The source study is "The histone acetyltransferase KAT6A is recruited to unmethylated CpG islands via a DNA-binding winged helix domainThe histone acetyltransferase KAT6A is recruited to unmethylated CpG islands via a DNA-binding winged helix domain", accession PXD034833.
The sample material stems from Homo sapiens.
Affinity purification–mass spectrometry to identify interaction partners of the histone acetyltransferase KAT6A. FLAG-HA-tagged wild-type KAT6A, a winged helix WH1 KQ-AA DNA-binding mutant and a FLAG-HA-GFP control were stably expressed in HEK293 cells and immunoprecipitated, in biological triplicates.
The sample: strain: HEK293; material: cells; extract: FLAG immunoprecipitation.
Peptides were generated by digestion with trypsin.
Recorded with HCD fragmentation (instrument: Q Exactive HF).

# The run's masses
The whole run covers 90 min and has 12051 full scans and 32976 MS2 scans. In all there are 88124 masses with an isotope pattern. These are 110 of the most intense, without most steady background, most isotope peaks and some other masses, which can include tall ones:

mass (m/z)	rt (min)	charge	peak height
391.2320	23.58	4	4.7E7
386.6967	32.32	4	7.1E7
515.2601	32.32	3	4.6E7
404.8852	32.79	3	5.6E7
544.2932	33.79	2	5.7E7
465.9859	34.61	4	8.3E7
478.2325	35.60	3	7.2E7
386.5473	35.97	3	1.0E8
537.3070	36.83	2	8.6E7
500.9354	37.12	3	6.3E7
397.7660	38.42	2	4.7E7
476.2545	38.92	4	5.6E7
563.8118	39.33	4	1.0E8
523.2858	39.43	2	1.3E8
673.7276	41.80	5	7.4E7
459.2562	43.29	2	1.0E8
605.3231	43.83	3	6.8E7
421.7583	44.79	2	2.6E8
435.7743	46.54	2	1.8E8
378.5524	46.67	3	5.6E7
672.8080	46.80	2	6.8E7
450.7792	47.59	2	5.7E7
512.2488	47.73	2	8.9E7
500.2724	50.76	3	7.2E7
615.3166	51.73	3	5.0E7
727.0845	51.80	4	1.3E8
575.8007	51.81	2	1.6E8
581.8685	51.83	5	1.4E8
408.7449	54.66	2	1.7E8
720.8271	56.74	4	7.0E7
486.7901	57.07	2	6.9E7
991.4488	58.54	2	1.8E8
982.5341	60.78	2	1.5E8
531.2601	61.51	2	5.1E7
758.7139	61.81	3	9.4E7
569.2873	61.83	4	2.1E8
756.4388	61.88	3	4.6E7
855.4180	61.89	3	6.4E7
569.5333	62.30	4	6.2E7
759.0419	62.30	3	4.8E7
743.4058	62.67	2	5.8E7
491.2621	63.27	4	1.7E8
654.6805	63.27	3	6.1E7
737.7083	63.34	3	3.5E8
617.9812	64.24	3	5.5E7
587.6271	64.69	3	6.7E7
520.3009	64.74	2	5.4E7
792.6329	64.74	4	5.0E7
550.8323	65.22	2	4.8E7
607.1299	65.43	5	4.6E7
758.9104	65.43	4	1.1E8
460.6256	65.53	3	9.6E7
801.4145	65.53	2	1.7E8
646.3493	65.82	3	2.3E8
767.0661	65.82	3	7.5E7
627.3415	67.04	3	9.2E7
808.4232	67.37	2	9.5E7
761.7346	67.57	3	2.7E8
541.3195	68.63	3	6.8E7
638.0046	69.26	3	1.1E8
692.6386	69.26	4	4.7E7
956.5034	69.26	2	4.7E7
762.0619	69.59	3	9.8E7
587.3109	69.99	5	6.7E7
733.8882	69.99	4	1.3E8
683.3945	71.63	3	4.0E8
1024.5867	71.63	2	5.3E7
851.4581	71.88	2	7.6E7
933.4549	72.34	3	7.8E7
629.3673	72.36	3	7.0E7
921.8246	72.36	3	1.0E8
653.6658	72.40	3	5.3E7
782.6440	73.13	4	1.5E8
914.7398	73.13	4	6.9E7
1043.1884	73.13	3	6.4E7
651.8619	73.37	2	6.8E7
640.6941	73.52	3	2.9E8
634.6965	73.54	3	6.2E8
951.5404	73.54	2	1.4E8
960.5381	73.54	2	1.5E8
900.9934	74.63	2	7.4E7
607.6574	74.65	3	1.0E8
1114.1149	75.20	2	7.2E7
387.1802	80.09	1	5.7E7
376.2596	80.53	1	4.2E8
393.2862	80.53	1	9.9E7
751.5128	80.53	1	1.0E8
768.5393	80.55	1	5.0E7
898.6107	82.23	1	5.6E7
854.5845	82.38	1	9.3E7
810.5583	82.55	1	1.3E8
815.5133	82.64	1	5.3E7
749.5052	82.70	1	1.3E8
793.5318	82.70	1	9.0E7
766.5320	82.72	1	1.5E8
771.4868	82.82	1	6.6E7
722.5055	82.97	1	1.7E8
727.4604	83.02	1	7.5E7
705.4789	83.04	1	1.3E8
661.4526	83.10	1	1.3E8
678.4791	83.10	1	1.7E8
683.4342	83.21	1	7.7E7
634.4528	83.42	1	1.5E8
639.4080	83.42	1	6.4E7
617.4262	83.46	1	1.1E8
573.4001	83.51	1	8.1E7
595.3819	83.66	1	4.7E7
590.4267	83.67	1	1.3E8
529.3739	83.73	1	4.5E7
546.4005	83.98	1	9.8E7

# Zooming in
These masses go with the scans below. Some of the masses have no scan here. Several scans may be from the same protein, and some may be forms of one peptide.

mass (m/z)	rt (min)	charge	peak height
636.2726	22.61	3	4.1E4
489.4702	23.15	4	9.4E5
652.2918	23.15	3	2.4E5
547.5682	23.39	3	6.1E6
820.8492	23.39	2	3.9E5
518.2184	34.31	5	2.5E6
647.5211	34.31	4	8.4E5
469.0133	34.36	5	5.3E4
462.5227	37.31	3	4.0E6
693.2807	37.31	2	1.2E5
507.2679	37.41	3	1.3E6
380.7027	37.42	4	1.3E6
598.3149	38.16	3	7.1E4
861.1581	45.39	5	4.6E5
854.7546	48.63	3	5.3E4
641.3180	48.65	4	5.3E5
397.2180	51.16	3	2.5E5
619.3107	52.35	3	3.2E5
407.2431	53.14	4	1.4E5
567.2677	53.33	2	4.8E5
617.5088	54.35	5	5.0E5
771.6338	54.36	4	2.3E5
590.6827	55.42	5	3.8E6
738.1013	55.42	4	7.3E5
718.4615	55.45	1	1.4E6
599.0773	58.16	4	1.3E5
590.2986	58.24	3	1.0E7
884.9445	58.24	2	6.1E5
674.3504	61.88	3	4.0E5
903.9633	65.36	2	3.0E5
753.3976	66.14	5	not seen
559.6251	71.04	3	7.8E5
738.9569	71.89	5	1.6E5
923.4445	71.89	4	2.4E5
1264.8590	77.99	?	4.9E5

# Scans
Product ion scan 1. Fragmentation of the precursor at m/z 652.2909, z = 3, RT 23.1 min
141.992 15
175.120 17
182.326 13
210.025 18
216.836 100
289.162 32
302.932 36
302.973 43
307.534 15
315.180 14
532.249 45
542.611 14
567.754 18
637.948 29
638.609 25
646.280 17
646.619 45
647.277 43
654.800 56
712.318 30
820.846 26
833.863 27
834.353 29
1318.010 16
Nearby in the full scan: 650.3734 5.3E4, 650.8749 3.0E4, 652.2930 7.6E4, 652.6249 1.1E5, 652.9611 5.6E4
Annotation: 175.12 -> y_1 | 289.16 -> y_2 | 315.18 -> b_3 | 532.25 -> y_5 | 646.28 -> p-H2O 3+ | 646.62 -> p-NH3 3+ | 647.28 -> y_6 | 654.80 -> b_12 2+ | 712.32 -> b_13 2+ | 820.85 -> y_15 2+ | 833.86 -> b_16 2+
Peptide call: TGRYGATDRSQDDGGENR - 90%
From: RNA-binding protein 10 (RBM10, P98175)

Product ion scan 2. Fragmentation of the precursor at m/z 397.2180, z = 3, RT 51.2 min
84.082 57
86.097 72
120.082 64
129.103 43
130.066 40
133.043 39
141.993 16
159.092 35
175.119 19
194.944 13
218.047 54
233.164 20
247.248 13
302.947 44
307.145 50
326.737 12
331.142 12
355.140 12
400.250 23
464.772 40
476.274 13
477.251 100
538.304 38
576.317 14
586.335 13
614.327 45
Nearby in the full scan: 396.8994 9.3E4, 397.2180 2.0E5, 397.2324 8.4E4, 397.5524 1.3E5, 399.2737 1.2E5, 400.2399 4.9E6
Annotation: 84.08 -> imm. K-NH3 | 86.10 -> imm. L/I | 129.10 -> y_1-H2O | 133.04 -> imm. C(cam) | 159.09 -> imm. W | 307.15 -> y_2 | 331.14 -> int(GLC[+57.0215]) | 477.25 -> y_4 | 576.32 -> y_5 | 586.34 -> a_5 | 614.33 -> b_5
Peptide call: KLGEWVGLC[+57.0215]K - 90%
From: Small ribosomal subunit protein eS12 (RPS12, P25398)

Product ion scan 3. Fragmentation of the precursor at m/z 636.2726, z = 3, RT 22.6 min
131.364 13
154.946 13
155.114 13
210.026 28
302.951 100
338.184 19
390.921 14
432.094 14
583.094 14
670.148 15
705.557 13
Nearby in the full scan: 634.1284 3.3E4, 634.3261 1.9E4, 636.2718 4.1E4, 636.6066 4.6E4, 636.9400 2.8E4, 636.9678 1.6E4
Annotation: 338.18 -> y_2
Peptide call: SQDDGGENRSRDHDYR - 55% or anything else - 45%
From: RNA-binding protein 10 (RBM10, P98175), if the peptide is right

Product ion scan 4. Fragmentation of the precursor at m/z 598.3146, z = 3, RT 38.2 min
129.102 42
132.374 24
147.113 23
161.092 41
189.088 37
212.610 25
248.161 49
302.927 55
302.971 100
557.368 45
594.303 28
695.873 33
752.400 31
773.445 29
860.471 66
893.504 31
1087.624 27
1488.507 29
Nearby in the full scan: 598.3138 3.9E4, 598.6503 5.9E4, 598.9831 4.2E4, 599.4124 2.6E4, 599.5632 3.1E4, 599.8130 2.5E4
Annotation: 129.10 -> y_1-H2O | 147.11 -> y_1 | 161.09 -> a_2 | 189.09 -> b_2 | 248.16 -> y_2 | 557.37 -> y_5 | 752.40 -> y_14 2+ | 773.45 -> y_7 | 860.47 -> y_8
Peptide call: TSTNSSKNLSESPVITK - 90%
From: Nucleosome-remodeling factor subunit BPTF (BPTF, Q12830)

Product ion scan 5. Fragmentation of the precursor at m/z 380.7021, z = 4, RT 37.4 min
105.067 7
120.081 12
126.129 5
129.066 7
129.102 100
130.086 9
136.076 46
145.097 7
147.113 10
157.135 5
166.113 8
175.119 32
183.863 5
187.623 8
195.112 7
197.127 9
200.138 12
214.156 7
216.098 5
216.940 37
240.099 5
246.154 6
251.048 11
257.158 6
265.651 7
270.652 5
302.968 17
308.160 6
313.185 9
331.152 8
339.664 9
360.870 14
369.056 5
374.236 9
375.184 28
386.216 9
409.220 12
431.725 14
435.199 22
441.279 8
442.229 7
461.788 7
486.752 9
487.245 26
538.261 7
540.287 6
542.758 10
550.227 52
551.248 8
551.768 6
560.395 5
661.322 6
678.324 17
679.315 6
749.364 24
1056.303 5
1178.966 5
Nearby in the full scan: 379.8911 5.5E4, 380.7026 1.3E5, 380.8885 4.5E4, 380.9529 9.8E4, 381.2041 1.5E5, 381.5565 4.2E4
Annotation: 175.12 -> y_1 | 265.65 -> b_5 2+ | 313.19 -> b_3-H2O | 331.15 -> y_5-NH3 2+ | 339.66 -> y_5 2+ | 375.18 -> y_6 2+ | 386.22 -> b_7 2+ | 431.73 -> y_7 2+ | 435.20 -> y_3 | 441.28 -> int(QIAK) | 486.75 -> y_8-H2O 2+ | 487.25 -> y_8-NH3 2+ | 550.23 -> y_4 | 678.32 -> y_5 | 749.36 -> y_6
Peptide call: TKTAQQIAKDMER - 99%
From: RNA-binding protein 10 (RBM10, P98175)

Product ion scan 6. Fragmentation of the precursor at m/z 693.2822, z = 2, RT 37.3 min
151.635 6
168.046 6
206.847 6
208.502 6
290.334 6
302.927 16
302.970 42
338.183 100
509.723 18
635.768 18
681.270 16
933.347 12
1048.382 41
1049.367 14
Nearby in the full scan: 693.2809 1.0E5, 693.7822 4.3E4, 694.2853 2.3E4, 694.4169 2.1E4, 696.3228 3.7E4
Annotation: 338.18 -> y_2 | 509.72 -> y_7 2+ | 635.77 -> y_9 2+ | 681.27 -> y_5-H2O | 933.35 -> b_7 | 1048.38 -> b_8
Peptide call: DHDYRDMDYR - 90%
From: RNA-binding protein 10 (RBM10, P98175)

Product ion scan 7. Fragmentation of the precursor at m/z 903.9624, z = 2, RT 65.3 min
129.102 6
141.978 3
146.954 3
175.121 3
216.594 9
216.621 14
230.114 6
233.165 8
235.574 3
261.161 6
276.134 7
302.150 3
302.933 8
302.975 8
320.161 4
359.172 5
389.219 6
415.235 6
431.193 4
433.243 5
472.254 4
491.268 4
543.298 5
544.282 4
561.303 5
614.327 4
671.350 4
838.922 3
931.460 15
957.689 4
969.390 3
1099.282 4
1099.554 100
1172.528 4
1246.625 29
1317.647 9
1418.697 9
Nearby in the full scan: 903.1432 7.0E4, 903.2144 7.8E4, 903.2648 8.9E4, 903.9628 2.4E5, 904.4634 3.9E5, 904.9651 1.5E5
Annotation: 175.12 -> y_1 | 230.11 -> int(QT) | 233.17 -> a_2 | 261.16 -> b_2 | 276.13 -> int(FQ) | 302.15 -> int(TAF-H2O) | 320.16 -> int(TAF) | 389.22 -> b_3 | 472.25 -> b_4-H2O | 543.30 -> b_5-H2O | 544.28 -> b_5-NH3 | 561.30 -> b_5 | 614.33 -> y_6 | 671.35 -> y_7 | 931.46 -> y_9 | 1099.55 -> y_11 | 1246.63 -> y_12 | 1317.65 -> y_13 | 1418.70 -> y_14
Peptide call: LFQTAFPAPYGPSPASR - 99%
From: TAF6-like RNA polymerase II p300/CBP-associated factor-associated factor 65 kDa subunit 6L (TAF6L, Q9Y6J9)

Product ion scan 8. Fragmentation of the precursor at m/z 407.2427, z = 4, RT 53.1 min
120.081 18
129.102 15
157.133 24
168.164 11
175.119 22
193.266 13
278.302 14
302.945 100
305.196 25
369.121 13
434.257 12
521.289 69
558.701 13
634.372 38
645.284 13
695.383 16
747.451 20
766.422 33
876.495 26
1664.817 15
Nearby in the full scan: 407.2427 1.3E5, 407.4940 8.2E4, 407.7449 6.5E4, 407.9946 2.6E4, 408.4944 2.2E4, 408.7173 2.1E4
Annotation: 157.13 -> a_2 | 175.12 -> y_1 | 434.26 -> y_3 | 521.29 -> y_4 | 634.37 -> y_5 | 747.45 -> y_6 | 876.50 -> y_7
Peptide call: LAARQPIELLSMKR - 90%
From: Pre-mRNA-splicing factor SPF27 (BCAS2, O75934)

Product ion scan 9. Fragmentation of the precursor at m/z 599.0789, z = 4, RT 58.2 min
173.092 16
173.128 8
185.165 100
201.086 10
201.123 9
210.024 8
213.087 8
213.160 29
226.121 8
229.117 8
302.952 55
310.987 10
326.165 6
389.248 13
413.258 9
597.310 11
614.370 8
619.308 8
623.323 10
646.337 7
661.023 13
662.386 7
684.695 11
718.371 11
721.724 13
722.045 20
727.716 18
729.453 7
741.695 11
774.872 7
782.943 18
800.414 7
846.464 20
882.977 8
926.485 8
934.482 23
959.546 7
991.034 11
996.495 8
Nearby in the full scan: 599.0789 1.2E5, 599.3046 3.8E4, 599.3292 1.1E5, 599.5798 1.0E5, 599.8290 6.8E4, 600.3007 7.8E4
Annotation: 173.09 -> int(EA-CO) | 185.17 -> a_2 | 201.09 -> int(EA) | 201.12 -> int(VE-CO) | 213.16 -> b_2 | 229.12 -> int(VE) | 389.25 -> y_3 | 619.31 -> y_5 | 623.32 -> y_16 3+ | 661.02 -> y_17 3+ | 684.70 -> y_18 3+ | 718.37 -> y_6 | 727.72 -> y_19 3+ | 782.94 -> y_13 2+ | 846.46 -> y_7 | 882.98 -> y_15 2+ | 934.48 -> y_16 2+ | 959.55 -> y_8 | 991.03 -> y_17 2+
Peptide call: LVEALCAEHQINLIKVDDNKK - 99%
From: Small ribosomal subunit protein eS12 (RPS12, P25398)

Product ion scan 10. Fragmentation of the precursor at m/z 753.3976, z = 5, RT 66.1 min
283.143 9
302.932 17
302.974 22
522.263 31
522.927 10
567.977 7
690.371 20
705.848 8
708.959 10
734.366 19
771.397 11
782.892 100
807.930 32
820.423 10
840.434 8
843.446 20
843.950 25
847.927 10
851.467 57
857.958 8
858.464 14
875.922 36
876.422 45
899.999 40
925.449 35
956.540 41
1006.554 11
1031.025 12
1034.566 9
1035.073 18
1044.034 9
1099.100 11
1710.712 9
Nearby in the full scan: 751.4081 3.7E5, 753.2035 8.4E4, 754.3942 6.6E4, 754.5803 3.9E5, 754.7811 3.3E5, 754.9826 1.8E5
Annotation: 283.14 -> y_5 2+ | 522.26 -> y_14 3+ | 567.98 -> b_16 3+ | 705.85 -> y_12 2+ | 734.37 -> y_13 2+ | 782.89 -> y_14 2+ | 840.43 -> b_8-NH3 | 851.47 -> b_16 2+ | 875.92 -> y_16 2+ | 876.42 -> y_16 2+ M+1 | 900.00 -> b_17 2+ | 925.45 -> y_17 2+ | 956.54 -> b_18 2+ | 1034.57 -> b_20 2+ | 1035.07 -> b_20 2+ M+1 | 1099.10 -> b_21 2+
Peptide call: RKPDGTTTLGLLHPVDPIVGEPGYC[+57.0215]PVRLGMTTGR as its M+2 isotope - 90%
From: Bromodomain-containing protein 7 (BRD7, Q9NPI1)

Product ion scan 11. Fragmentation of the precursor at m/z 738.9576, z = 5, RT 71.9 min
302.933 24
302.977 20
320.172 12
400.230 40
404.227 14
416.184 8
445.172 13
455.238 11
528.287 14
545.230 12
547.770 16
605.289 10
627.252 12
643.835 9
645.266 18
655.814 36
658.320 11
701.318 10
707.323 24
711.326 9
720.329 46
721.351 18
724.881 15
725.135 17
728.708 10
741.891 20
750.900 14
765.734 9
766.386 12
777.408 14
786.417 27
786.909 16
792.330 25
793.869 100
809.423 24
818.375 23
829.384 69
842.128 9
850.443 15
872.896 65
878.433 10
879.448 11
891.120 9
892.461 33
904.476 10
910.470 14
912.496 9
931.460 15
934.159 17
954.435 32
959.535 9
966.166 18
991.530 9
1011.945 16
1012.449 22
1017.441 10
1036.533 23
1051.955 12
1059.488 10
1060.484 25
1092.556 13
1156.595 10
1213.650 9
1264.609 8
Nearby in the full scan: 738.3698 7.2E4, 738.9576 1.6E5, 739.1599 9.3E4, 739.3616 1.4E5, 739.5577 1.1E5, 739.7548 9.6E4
Annotation: 320.17 -> b_2 | 547.77 -> y_8 2+ | 605.29 -> y_9 2+ | 643.84 -> b_10 2+ | 655.81 -> y_10 2+ | 707.32 -> y_17 3+ | 711.33 -> y_11-H2O 2+ | 720.33 -> y_11 2+ | 741.89 -> b_12-H2O 2+ | 750.90 -> b_12 2+ | 777.41 -> b_13-H2O 2+ | 786.42 -> b_13 2+ | 793.87 -> y_12 2+ | 829.38 -> y_13 2+ | 872.90 -> y_14 2+ | 892.46 -> b_15 2+ | 954.44 -> y_15 2+ | 1011.95 -> y_16 2+ | 1012.45 -> y_16 2+ M+1 | 1051.96 -> y_17-NH3 2+ | 1060.48 -> y_17 2+
Peptide call: YRPTKNYLSYLTAPDYSAFETDIMRNEFER - 90%
From: Pre-mRNA-splicing factor SPF27 (BCAS2, O75934)

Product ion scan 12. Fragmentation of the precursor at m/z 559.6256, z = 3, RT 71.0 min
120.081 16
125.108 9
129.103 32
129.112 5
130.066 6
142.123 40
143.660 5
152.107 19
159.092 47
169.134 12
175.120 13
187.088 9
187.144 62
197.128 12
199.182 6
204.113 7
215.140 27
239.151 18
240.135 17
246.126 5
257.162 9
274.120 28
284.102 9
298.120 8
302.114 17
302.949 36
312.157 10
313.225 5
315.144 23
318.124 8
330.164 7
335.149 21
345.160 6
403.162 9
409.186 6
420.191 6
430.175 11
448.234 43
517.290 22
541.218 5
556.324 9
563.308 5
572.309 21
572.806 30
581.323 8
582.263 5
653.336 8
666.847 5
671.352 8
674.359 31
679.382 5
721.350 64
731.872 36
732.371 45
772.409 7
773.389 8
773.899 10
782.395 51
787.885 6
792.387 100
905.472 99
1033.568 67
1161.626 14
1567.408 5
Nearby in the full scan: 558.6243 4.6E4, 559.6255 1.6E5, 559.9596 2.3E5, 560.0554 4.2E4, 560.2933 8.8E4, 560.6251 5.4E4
Annotation: 159.09 -> imm. W | 175.12 -> y_1 | 187.14 -> a_2 | 197.13 -> b_2-H2O | 215.14 -> b_2 | 257.16 -> int(QK) | 274.12 -> int(DW-CO) | 302.11 -> int(DW) | 312.16 -> b_3-H2O | 313.23 -> int(KLA) | 315.14 -> int(WQ) | 318.12 -> y_2-NH3 | 330.16 -> b_3 | 335.15 -> y_2 | 345.16 -> int(LAC[+57.0215]) | 403.16 -> int(TDW) | 430.18 -> int(DWQ) | 448.23 -> y_3 | 517.29 -> y_8 2+ | 556.32 -> int(WQKL) | 572.81 -> y_9-NH3 2+ | 581.32 -> y_9 2+ | 674.36 -> y_10 2+ | 721.35 -> y_5 | 731.87 -> y_11 2+ | 732.37 -> y_11 2+ M+1 | 772.41 -> b_6 | 773.39 -> y_12-H2O 2+ | 782.40 -> y_12 2+ | 792.39 -> y_6 | 905.47 -> y_7 | 1033.57 -> y_8 | 1161.63 -> y_9
Peptide call: LTDWQKLAC[+57.0215]LLC[+57.0215]R - 99%
From: RNA-binding protein 10 (RBM10, P98175)

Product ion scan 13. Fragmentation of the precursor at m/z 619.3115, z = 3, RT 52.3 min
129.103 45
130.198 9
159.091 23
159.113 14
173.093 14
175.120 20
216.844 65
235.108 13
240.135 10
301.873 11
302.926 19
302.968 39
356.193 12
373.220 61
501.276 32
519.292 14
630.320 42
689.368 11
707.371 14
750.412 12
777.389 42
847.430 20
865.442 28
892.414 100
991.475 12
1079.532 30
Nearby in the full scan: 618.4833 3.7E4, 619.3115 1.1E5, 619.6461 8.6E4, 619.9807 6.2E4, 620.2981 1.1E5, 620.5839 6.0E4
Annotation: 173.09 -> int(TA) | 175.12 -> y_1 | 356.19 -> y_3-NH3 | 373.22 -> y_3 | 501.28 -> y_4 | 519.29 -> b_5 | 630.32 -> y_5 | 689.37 -> b_7-H2O | 707.37 -> b_7 | 777.39 -> y_6 | 847.43 -> b_9-H2O | 865.44 -> b_9 | 892.41 -> y_7 | 991.48 -> y_8 | 1079.53 -> b_11
Peptide call: KYGGISTASVDFEQPTR - 99%
From: RNA-binding protein 10 (RBM10, P98175)

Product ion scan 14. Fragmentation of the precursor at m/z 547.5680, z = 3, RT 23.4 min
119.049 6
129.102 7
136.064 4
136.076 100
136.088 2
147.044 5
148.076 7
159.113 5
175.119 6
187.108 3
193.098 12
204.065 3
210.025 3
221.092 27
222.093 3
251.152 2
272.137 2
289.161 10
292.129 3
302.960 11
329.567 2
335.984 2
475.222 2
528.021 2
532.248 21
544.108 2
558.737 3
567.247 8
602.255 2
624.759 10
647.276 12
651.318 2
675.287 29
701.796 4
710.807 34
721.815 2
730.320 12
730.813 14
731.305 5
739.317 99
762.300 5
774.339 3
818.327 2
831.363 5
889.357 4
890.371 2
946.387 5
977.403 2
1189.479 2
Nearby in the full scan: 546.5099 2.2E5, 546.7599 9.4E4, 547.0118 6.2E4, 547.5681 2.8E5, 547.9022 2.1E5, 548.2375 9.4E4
Against scan 1, this peptide measures about 314.17 Da lighter. Recurring here: that scan's y_1, y_2, y_5 and y_6.
Annotation: 136.08 -> imm. Y | 175.12 -> y_1 | 193.10 -> a_2 | 221.09 -> b_2 | 222.09 -> b_2 M+1 | 272.14 -> y_2-NH3 | 289.16 -> y_2 | 292.13 -> b_3 | 475.22 -> y_4 | 532.25 -> y_5 | 558.74 -> y_10-NH3 2+ | 567.25 -> y_10 2+ | 624.76 -> y_11 2+ | 647.28 -> y_6 | 675.29 -> y_12 2+ | 701.80 -> y_13-H2O 2+ | 710.81 -> y_13 2+ | 730.32 -> y_14-H2O 2+ | 730.81 -> y_14-NH3 2+ | 739.32 -> y_14 2+ | 762.30 -> y_7 | 890.37 -> y_8 | 977.40 -> y_9
Peptide call: YGATDRSQDDGGENR - 99%
From: RNA-binding protein 10 (RBM10, P98175)

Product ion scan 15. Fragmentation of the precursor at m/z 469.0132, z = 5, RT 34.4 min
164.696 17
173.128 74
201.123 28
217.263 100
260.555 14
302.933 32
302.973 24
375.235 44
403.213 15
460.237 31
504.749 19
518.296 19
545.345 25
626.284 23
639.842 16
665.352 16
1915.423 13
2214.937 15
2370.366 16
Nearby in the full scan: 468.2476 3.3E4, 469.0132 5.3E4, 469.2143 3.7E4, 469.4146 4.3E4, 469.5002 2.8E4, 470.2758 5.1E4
Annotation: 173.13 -> a_2 | 201.12 -> b_2 | 504.75 -> y_8 2+ | 626.28 -> y_10 2+
Peptide call: SLEGTKNNMDENMDESDKRK - 60% or anything else - 40%
From: Nucleosome-remodeling factor subunit BPTF (BPTF, Q12830), if the peptide is right

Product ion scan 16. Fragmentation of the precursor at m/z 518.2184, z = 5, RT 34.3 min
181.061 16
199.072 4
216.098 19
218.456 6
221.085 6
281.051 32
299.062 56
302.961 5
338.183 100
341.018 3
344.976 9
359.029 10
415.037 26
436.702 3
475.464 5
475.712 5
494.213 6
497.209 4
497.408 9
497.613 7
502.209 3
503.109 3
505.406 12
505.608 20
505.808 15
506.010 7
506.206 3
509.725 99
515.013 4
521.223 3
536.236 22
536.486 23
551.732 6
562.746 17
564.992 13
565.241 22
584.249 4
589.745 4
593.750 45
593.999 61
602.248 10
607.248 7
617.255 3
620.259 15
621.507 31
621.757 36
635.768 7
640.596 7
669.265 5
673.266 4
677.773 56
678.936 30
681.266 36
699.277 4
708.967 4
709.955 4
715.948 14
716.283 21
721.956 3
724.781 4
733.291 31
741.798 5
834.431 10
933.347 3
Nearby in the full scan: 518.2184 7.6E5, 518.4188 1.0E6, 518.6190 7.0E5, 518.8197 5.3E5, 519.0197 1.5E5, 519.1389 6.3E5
Relative to scan 6, this peptide measures about 1201.51 Da heavier. Shared peaks include scan 6's y_2, y_7 2+ and y_9 2+.
Annotation: 199.07 -> b_2-NH3 | 216.10 -> b_2 | 338.18 -> y_2 | 509.73 -> y_7 2+ | 584.25 -> y_4 | 635.77 -> y_9 2+ | 681.27 -> y_5-H2O | 699.28 -> y_5
Peptide call: SQDDGGENRSRDHDYRDMDYR - 90%
From: RNA-binding protein 10 (RBM10, P98175)

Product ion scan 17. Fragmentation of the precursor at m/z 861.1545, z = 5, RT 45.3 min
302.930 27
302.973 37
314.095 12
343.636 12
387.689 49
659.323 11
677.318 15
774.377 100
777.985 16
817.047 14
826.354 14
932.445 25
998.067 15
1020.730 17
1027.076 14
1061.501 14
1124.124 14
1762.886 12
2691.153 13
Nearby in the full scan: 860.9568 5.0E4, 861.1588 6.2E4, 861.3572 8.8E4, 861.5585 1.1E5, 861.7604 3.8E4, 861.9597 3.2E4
Annotation: 387.69 -> y_7 2+ | 659.32 -> y_6-H2O | 677.32 -> y_6 | 774.38 -> y_7 | 932.45 -> y_9 | 1061.50 -> y_10
Peptide call: SYPREYGSQEGKHDYDDSSEEQSAEDSYEASPGSETQR as its M+1 isotope - 20% or SYPREYGSQEGKHDYDDSSEEQ[+0.9840]SAEDSYEASPGSETQR - 20% or SYPREYGSQ[+0.9840]EGKHDYDDSSEEQSAEDSYEASPGSETQR - 20% or anything else - 40%
Either deamidation, or the instrument picked a heavier isotope.
From: RNA-binding protein 10 (RBM10, P98175), if the peptide is right

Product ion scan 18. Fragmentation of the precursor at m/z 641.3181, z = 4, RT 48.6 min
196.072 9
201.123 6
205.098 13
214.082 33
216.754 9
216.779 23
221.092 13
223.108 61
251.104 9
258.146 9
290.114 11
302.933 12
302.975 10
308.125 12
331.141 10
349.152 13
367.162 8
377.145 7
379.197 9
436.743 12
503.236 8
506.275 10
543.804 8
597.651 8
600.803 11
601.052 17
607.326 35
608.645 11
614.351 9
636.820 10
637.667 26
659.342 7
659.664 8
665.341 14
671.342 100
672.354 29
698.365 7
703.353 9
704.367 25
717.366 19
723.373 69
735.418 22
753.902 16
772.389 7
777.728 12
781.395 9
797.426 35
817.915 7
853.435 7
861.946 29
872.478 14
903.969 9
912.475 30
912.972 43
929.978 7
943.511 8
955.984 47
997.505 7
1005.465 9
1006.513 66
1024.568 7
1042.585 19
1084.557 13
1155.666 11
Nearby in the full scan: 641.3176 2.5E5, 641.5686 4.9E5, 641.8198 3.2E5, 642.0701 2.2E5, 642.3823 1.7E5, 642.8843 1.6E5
Annotation: 201.12 -> int(VT) | 214.08 -> b_3-H2O | 221.09 -> int(YG) | 223.11 -> int(SY-CO) | 251.10 -> int(SY) | 258.15 -> int(KE) | 290.11 -> int(SYG-H2O) | 308.13 -> int(SYG) | 377.15 -> b_4-H2O | 379.20 -> int(SYK) | 436.74 -> y_7 2+ | 506.28 -> y_4 | 543.80 -> y_9 2+ | 607.33 -> y_5 | 608.65 -> y_15 3+ | 636.82 -> p-H2O 4+ | 637.67 -> y_16 3+ | 671.34 -> y_17 3+ | 704.37 -> y_18 3+ | 723.37 -> y_19 3+ | 735.42 -> y_6 | 753.90 -> y_12 2+ | 777.73 -> y_20 3+ | 797.43 -> y_13 2+ | 853.44 -> y_14-NH3 2+ | 861.95 -> y_14 2+ | 872.48 -> y_7 | 912.48 -> y_15 2+ | 912.97 -> y_15 2+ M+1 | 955.98 -> y_16 2+ | 997.51 -> y_17-H2O 2+ | 1006.51 -> y_17 2+ | 1084.56 -> y_19 2+
Peptide call: GSSYGVTSTESYKETLHKTMVTR - 99%
From: RNA-binding protein 10 (RBM10, P98175)

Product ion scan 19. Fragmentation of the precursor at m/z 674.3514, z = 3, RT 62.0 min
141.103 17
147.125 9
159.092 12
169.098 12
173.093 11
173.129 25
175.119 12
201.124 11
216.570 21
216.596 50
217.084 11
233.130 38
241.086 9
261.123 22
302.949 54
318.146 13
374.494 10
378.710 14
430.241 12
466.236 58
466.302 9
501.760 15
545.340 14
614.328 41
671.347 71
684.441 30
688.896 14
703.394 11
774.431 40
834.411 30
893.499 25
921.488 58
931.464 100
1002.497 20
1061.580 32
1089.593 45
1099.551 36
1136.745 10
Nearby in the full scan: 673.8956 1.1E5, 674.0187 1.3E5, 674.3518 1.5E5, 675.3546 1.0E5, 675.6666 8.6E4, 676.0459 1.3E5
Annotation: 141.10 -> int(PA-CO) | 169.10 -> int(PA) | 173.09 -> int(TA) | 175.12 -> y_1 | 233.13 -> int(PY-CO) | 261.12 -> int(PY) | 318.15 -> int(PYG) | 378.71 -> b_7-H2O 2+ | 430.24 -> y_4 | 466.24 -> y_9 2+ | 501.76 -> y_10 2+ | 614.33 -> y_6 | 671.35 -> y_7 | 703.39 -> b_6 | 774.43 -> b_7 | 834.41 -> y_8 | 893.50 -> a_8 | 921.49 -> b_8 | 931.46 -> y_9 | 1002.50 -> y_10 | 1089.59 -> b_10 | 1099.55 -> y_11
Peptide call: GRLFQTAFPAPYGPSPASR as its M+1 isotope - 99%
From: TAF6-like RNA polymerase II p300/CBP-associated factor-associated factor 65 kDa subunit 6L (TAF6L, Q9Y6J9)

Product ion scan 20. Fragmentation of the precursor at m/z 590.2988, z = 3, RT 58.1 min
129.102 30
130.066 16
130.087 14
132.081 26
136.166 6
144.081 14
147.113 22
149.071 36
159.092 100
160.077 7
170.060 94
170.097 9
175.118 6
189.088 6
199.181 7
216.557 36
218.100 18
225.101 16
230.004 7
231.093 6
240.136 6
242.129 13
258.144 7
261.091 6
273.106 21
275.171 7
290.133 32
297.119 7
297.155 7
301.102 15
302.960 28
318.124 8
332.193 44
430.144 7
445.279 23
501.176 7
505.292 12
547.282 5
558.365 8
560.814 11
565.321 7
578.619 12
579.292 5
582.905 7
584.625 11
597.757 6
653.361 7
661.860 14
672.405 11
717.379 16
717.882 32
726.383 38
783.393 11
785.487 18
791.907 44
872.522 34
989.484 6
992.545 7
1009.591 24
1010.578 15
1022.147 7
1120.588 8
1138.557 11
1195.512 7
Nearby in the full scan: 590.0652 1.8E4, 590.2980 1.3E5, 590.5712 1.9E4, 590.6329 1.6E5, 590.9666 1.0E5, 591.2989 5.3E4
Annotation: 129.10 -> y_1-H2O | 130.09 -> y_1-NH3 | 147.11 -> y_1 | 159.09 -> imm. W | 258.14 -> y_2-NH3 | 261.09 -> int(ME) | 275.17 -> y_2 | 290.13 -> a_2 | 318.12 -> b_2 | 332.19 -> y_3 | 445.28 -> y_4 | 505.29 -> y_9 2+ | 558.37 -> y_5 | 560.81 -> y_10-NH3 2+ | 584.63 -> p-NH3 3+ | 597.76 -> b_10-NH3 2+ | 653.36 -> y_12-NH3 2+ | 661.86 -> y_12 2+ | 672.41 -> y_6 | 717.38 -> y_13-H2O 2+ | 717.88 -> y_13-NH3 2+ | 726.38 -> y_13 2+ | 783.39 -> y_14-NH3 2+ | 785.49 -> y_7 | 791.91 -> y_14 2+ | 872.52 -> y_8 | 992.55 -> y_9-NH3 | 1009.59 -> y_9
Peptide call: WMEANQHSLNILGQK - 99%
From: RNA-binding protein 10 (RBM10, P98175)

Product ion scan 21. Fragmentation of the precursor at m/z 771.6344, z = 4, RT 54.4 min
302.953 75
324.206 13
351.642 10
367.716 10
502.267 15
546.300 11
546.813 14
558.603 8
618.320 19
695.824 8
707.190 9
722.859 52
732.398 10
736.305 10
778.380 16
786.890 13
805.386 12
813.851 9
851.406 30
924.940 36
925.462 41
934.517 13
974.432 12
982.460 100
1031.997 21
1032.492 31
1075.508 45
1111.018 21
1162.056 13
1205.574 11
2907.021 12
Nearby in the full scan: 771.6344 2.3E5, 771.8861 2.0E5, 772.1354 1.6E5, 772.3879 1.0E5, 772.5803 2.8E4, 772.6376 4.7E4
Annotation: 502.27 -> b_10-H2O 2+ | 546.30 -> y_5 | 618.32 -> b_12 2+ | 722.86 -> y_14 2+ | 778.38 -> y_15-NH3 2+ | 786.89 -> y_15 2+ | 805.39 -> y_8 | 851.41 -> y_16 2+ | 924.94 -> y_17 2+ | 934.52 -> b_9 | 982.46 -> y_18 2+ | 1032.00 -> y_19 2+ | 1032.49 -> y_19 2+ M+1 | 1075.51 -> y_20 2+ | 1111.02 -> y_21 2+
Peptide call: RKYGGISTASVDFEQPTRDGLGSDNIGSR - 90%
From: RNA-binding protein 10 (RBM10, P98175)

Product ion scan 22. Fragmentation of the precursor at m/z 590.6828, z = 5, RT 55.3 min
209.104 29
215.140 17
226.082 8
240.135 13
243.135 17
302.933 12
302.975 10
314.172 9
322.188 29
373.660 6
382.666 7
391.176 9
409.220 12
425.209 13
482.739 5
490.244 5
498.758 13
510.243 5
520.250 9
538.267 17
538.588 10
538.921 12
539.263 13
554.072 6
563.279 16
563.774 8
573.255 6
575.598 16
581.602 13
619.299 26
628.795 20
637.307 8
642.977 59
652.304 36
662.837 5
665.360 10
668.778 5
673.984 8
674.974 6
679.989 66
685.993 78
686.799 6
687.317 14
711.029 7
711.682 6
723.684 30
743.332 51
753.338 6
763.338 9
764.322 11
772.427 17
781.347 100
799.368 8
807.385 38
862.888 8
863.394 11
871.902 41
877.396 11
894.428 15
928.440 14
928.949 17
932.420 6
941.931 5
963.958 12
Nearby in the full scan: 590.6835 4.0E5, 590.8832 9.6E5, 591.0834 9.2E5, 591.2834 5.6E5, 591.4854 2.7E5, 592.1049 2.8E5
Annotation: 209.10 -> b_2 | 215.14 -> int(EL-CO) | 243.14 -> int(EL) | 314.17 -> int(LEA) | 322.19 -> b_3 | 382.67 -> b_7-NH3 2+ | 391.18 -> b_7 2+ | 409.22 -> b_4 | 490.24 -> y_7-NH3 2+ | 498.76 -> y_7 2+ | 520.25 -> b_5-H2O | 538.27 -> b_5 | 538.59 -> y_12 3+ | 538.92 -> y_12 3+ M+1 | 563.28 -> y_8 2+ | 581.60 -> y_13 3+ | 619.30 -> y_14 3+ | 628.80 -> y_9 2+ | 642.98 -> y_15 3+ | 652.30 -> b_6 | 685.99 -> y_16 3+ | 723.68 -> y_17 3+ | 743.33 -> y_11 2+ | 763.34 -> b_7-H2O | 764.32 -> b_7-NH3 | 781.35 -> b_7 | 807.39 -> y_12 2+ | 862.89 -> y_13-H2O 2+ | 863.39 -> y_13-NH3 2+ | 871.90 -> y_13 2+ | 877.40 -> b_8-NH3 | 894.43 -> b_8 | 928.44 -> y_14 2+ | 928.95 -> y_14 2+ M+1 | 963.96 -> y_15 2+
Peptide call: AHLSENELEALEKNDMEQMKYRDR - 99%
From: RNA-binding protein 10 (RBM10, P98175)

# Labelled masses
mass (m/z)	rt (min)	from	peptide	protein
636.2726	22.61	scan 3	SQDDGGENRSRDHDYR (uncertain)	RBM10, if the peptide is right
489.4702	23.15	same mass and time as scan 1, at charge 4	TGRYGATDRSQDDGGENR	RBM10
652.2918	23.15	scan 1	TGRYGATDRSQDDGGENR	RBM10
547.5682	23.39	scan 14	YGATDRSQDDGGENR	RBM10
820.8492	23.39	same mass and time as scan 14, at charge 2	YGATDRSQDDGGENR	RBM10
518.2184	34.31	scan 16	SQDDGGENRSRDHDYRDMDYR	RBM10
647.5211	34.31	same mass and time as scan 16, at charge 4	SQDDGGENRSRDHDYRDMDYR	RBM10
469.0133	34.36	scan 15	SLEGTKNNMDENMDESDKRK (uncertain)	BPTF, if the peptide is right
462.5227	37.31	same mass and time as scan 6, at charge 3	DHDYRDMDYR	RBM10
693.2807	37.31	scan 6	DHDYRDMDYR	RBM10
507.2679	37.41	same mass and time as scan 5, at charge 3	TKTAQQIAKDMER	RBM10
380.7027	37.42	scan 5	TKTAQQIAKDMER	RBM10
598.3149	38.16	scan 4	TSTNSSKNLSESPVITK	BPTF
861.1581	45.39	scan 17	SYPREYGSQEGKHDYDDSSEEQSAEDSYEASPGSETQR as its M+1 isotope (only a guess)	RBM10, if the peptide is right
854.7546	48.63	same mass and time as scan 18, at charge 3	GSSYGVTSTESYKETLHKTMVTR	RBM10
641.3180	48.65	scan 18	GSSYGVTSTESYKETLHKTMVTR	RBM10
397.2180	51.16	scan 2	KLGEWVGLC[+57.0215]K	RPS12
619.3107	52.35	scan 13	KYGGISTASVDFEQPTR	RBM10
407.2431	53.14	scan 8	LAARQPIELLSMKR	BCAS2
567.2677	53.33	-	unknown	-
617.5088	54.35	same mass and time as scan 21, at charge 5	RKYGGISTASVDFEQPTRDGLGSDNIGSR	RBM10
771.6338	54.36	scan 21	RKYGGISTASVDFEQPTRDGLGSDNIGSR	RBM10
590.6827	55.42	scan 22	AHLSENELEALEKNDMEQMKYRDR	RBM10
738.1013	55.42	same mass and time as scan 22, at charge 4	AHLSENELEALEKNDMEQMKYRDR	RBM10
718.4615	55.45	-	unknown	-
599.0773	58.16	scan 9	LVEALCAEHQINLIKVDDNKK	RPS12
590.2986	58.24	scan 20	WMEANQHSLNILGQK	RBM10
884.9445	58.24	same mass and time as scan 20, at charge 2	WMEANQHSLNILGQK	RBM10
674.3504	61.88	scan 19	GRLFQTAFPAPYGPSPASR as its M+1 isotope	TAF6L
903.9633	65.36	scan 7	LFQTAFPAPYGPSPASR	TAF6L
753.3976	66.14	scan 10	RKPDGTTTLGLLHPVDPIVGEPGYC[+57.0215]PVRLGMTTGR as its M+2 isotope	BRD7
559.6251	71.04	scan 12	LTDWQKLAC[+57.0215]LLC[+57.0215]R	RBM10
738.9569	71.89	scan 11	YRPTKNYLSYLTAPDYSAFETDIMRNEFER	BCAS2
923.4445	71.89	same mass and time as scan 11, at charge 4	YRPTKNYLSYLTAPDYSAFETDIMRNEFER	BCAS2
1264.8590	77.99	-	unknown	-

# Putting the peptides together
- Scans 1, 5, 6, 12, 13, 14, 16, 18, 20, 21 and 22: 11 peptides of RNA-binding protein 10 (RBM10, P98175). These scans cover residues 13-42, 187-201, 645-657, 753-765, 794-817, 836-864 and 903-925 of its 930 residues. Scans 3 and 17 may belong here too.
- Scans 2 and 9: 2 peptides of Small ribosomal subunit protein eS12 (RPS12, P25398). These scans cover residues 64-93 of its 132 residues.
- Scans 7 and 19: 2 peptides of TAF6-like RNA polymerase II p300/CBP-associated factor-associated factor 65 kDa subunit 6L (TAF6L, Q9Y6J9). These scans cover residues 575-593 of its 622 residues.
- Scans 8 and 11: 2 peptides of Pre-mRNA-splicing factor SPF27 (BCAS2, O75934). These scans cover residues 43-86 of its 225 residues.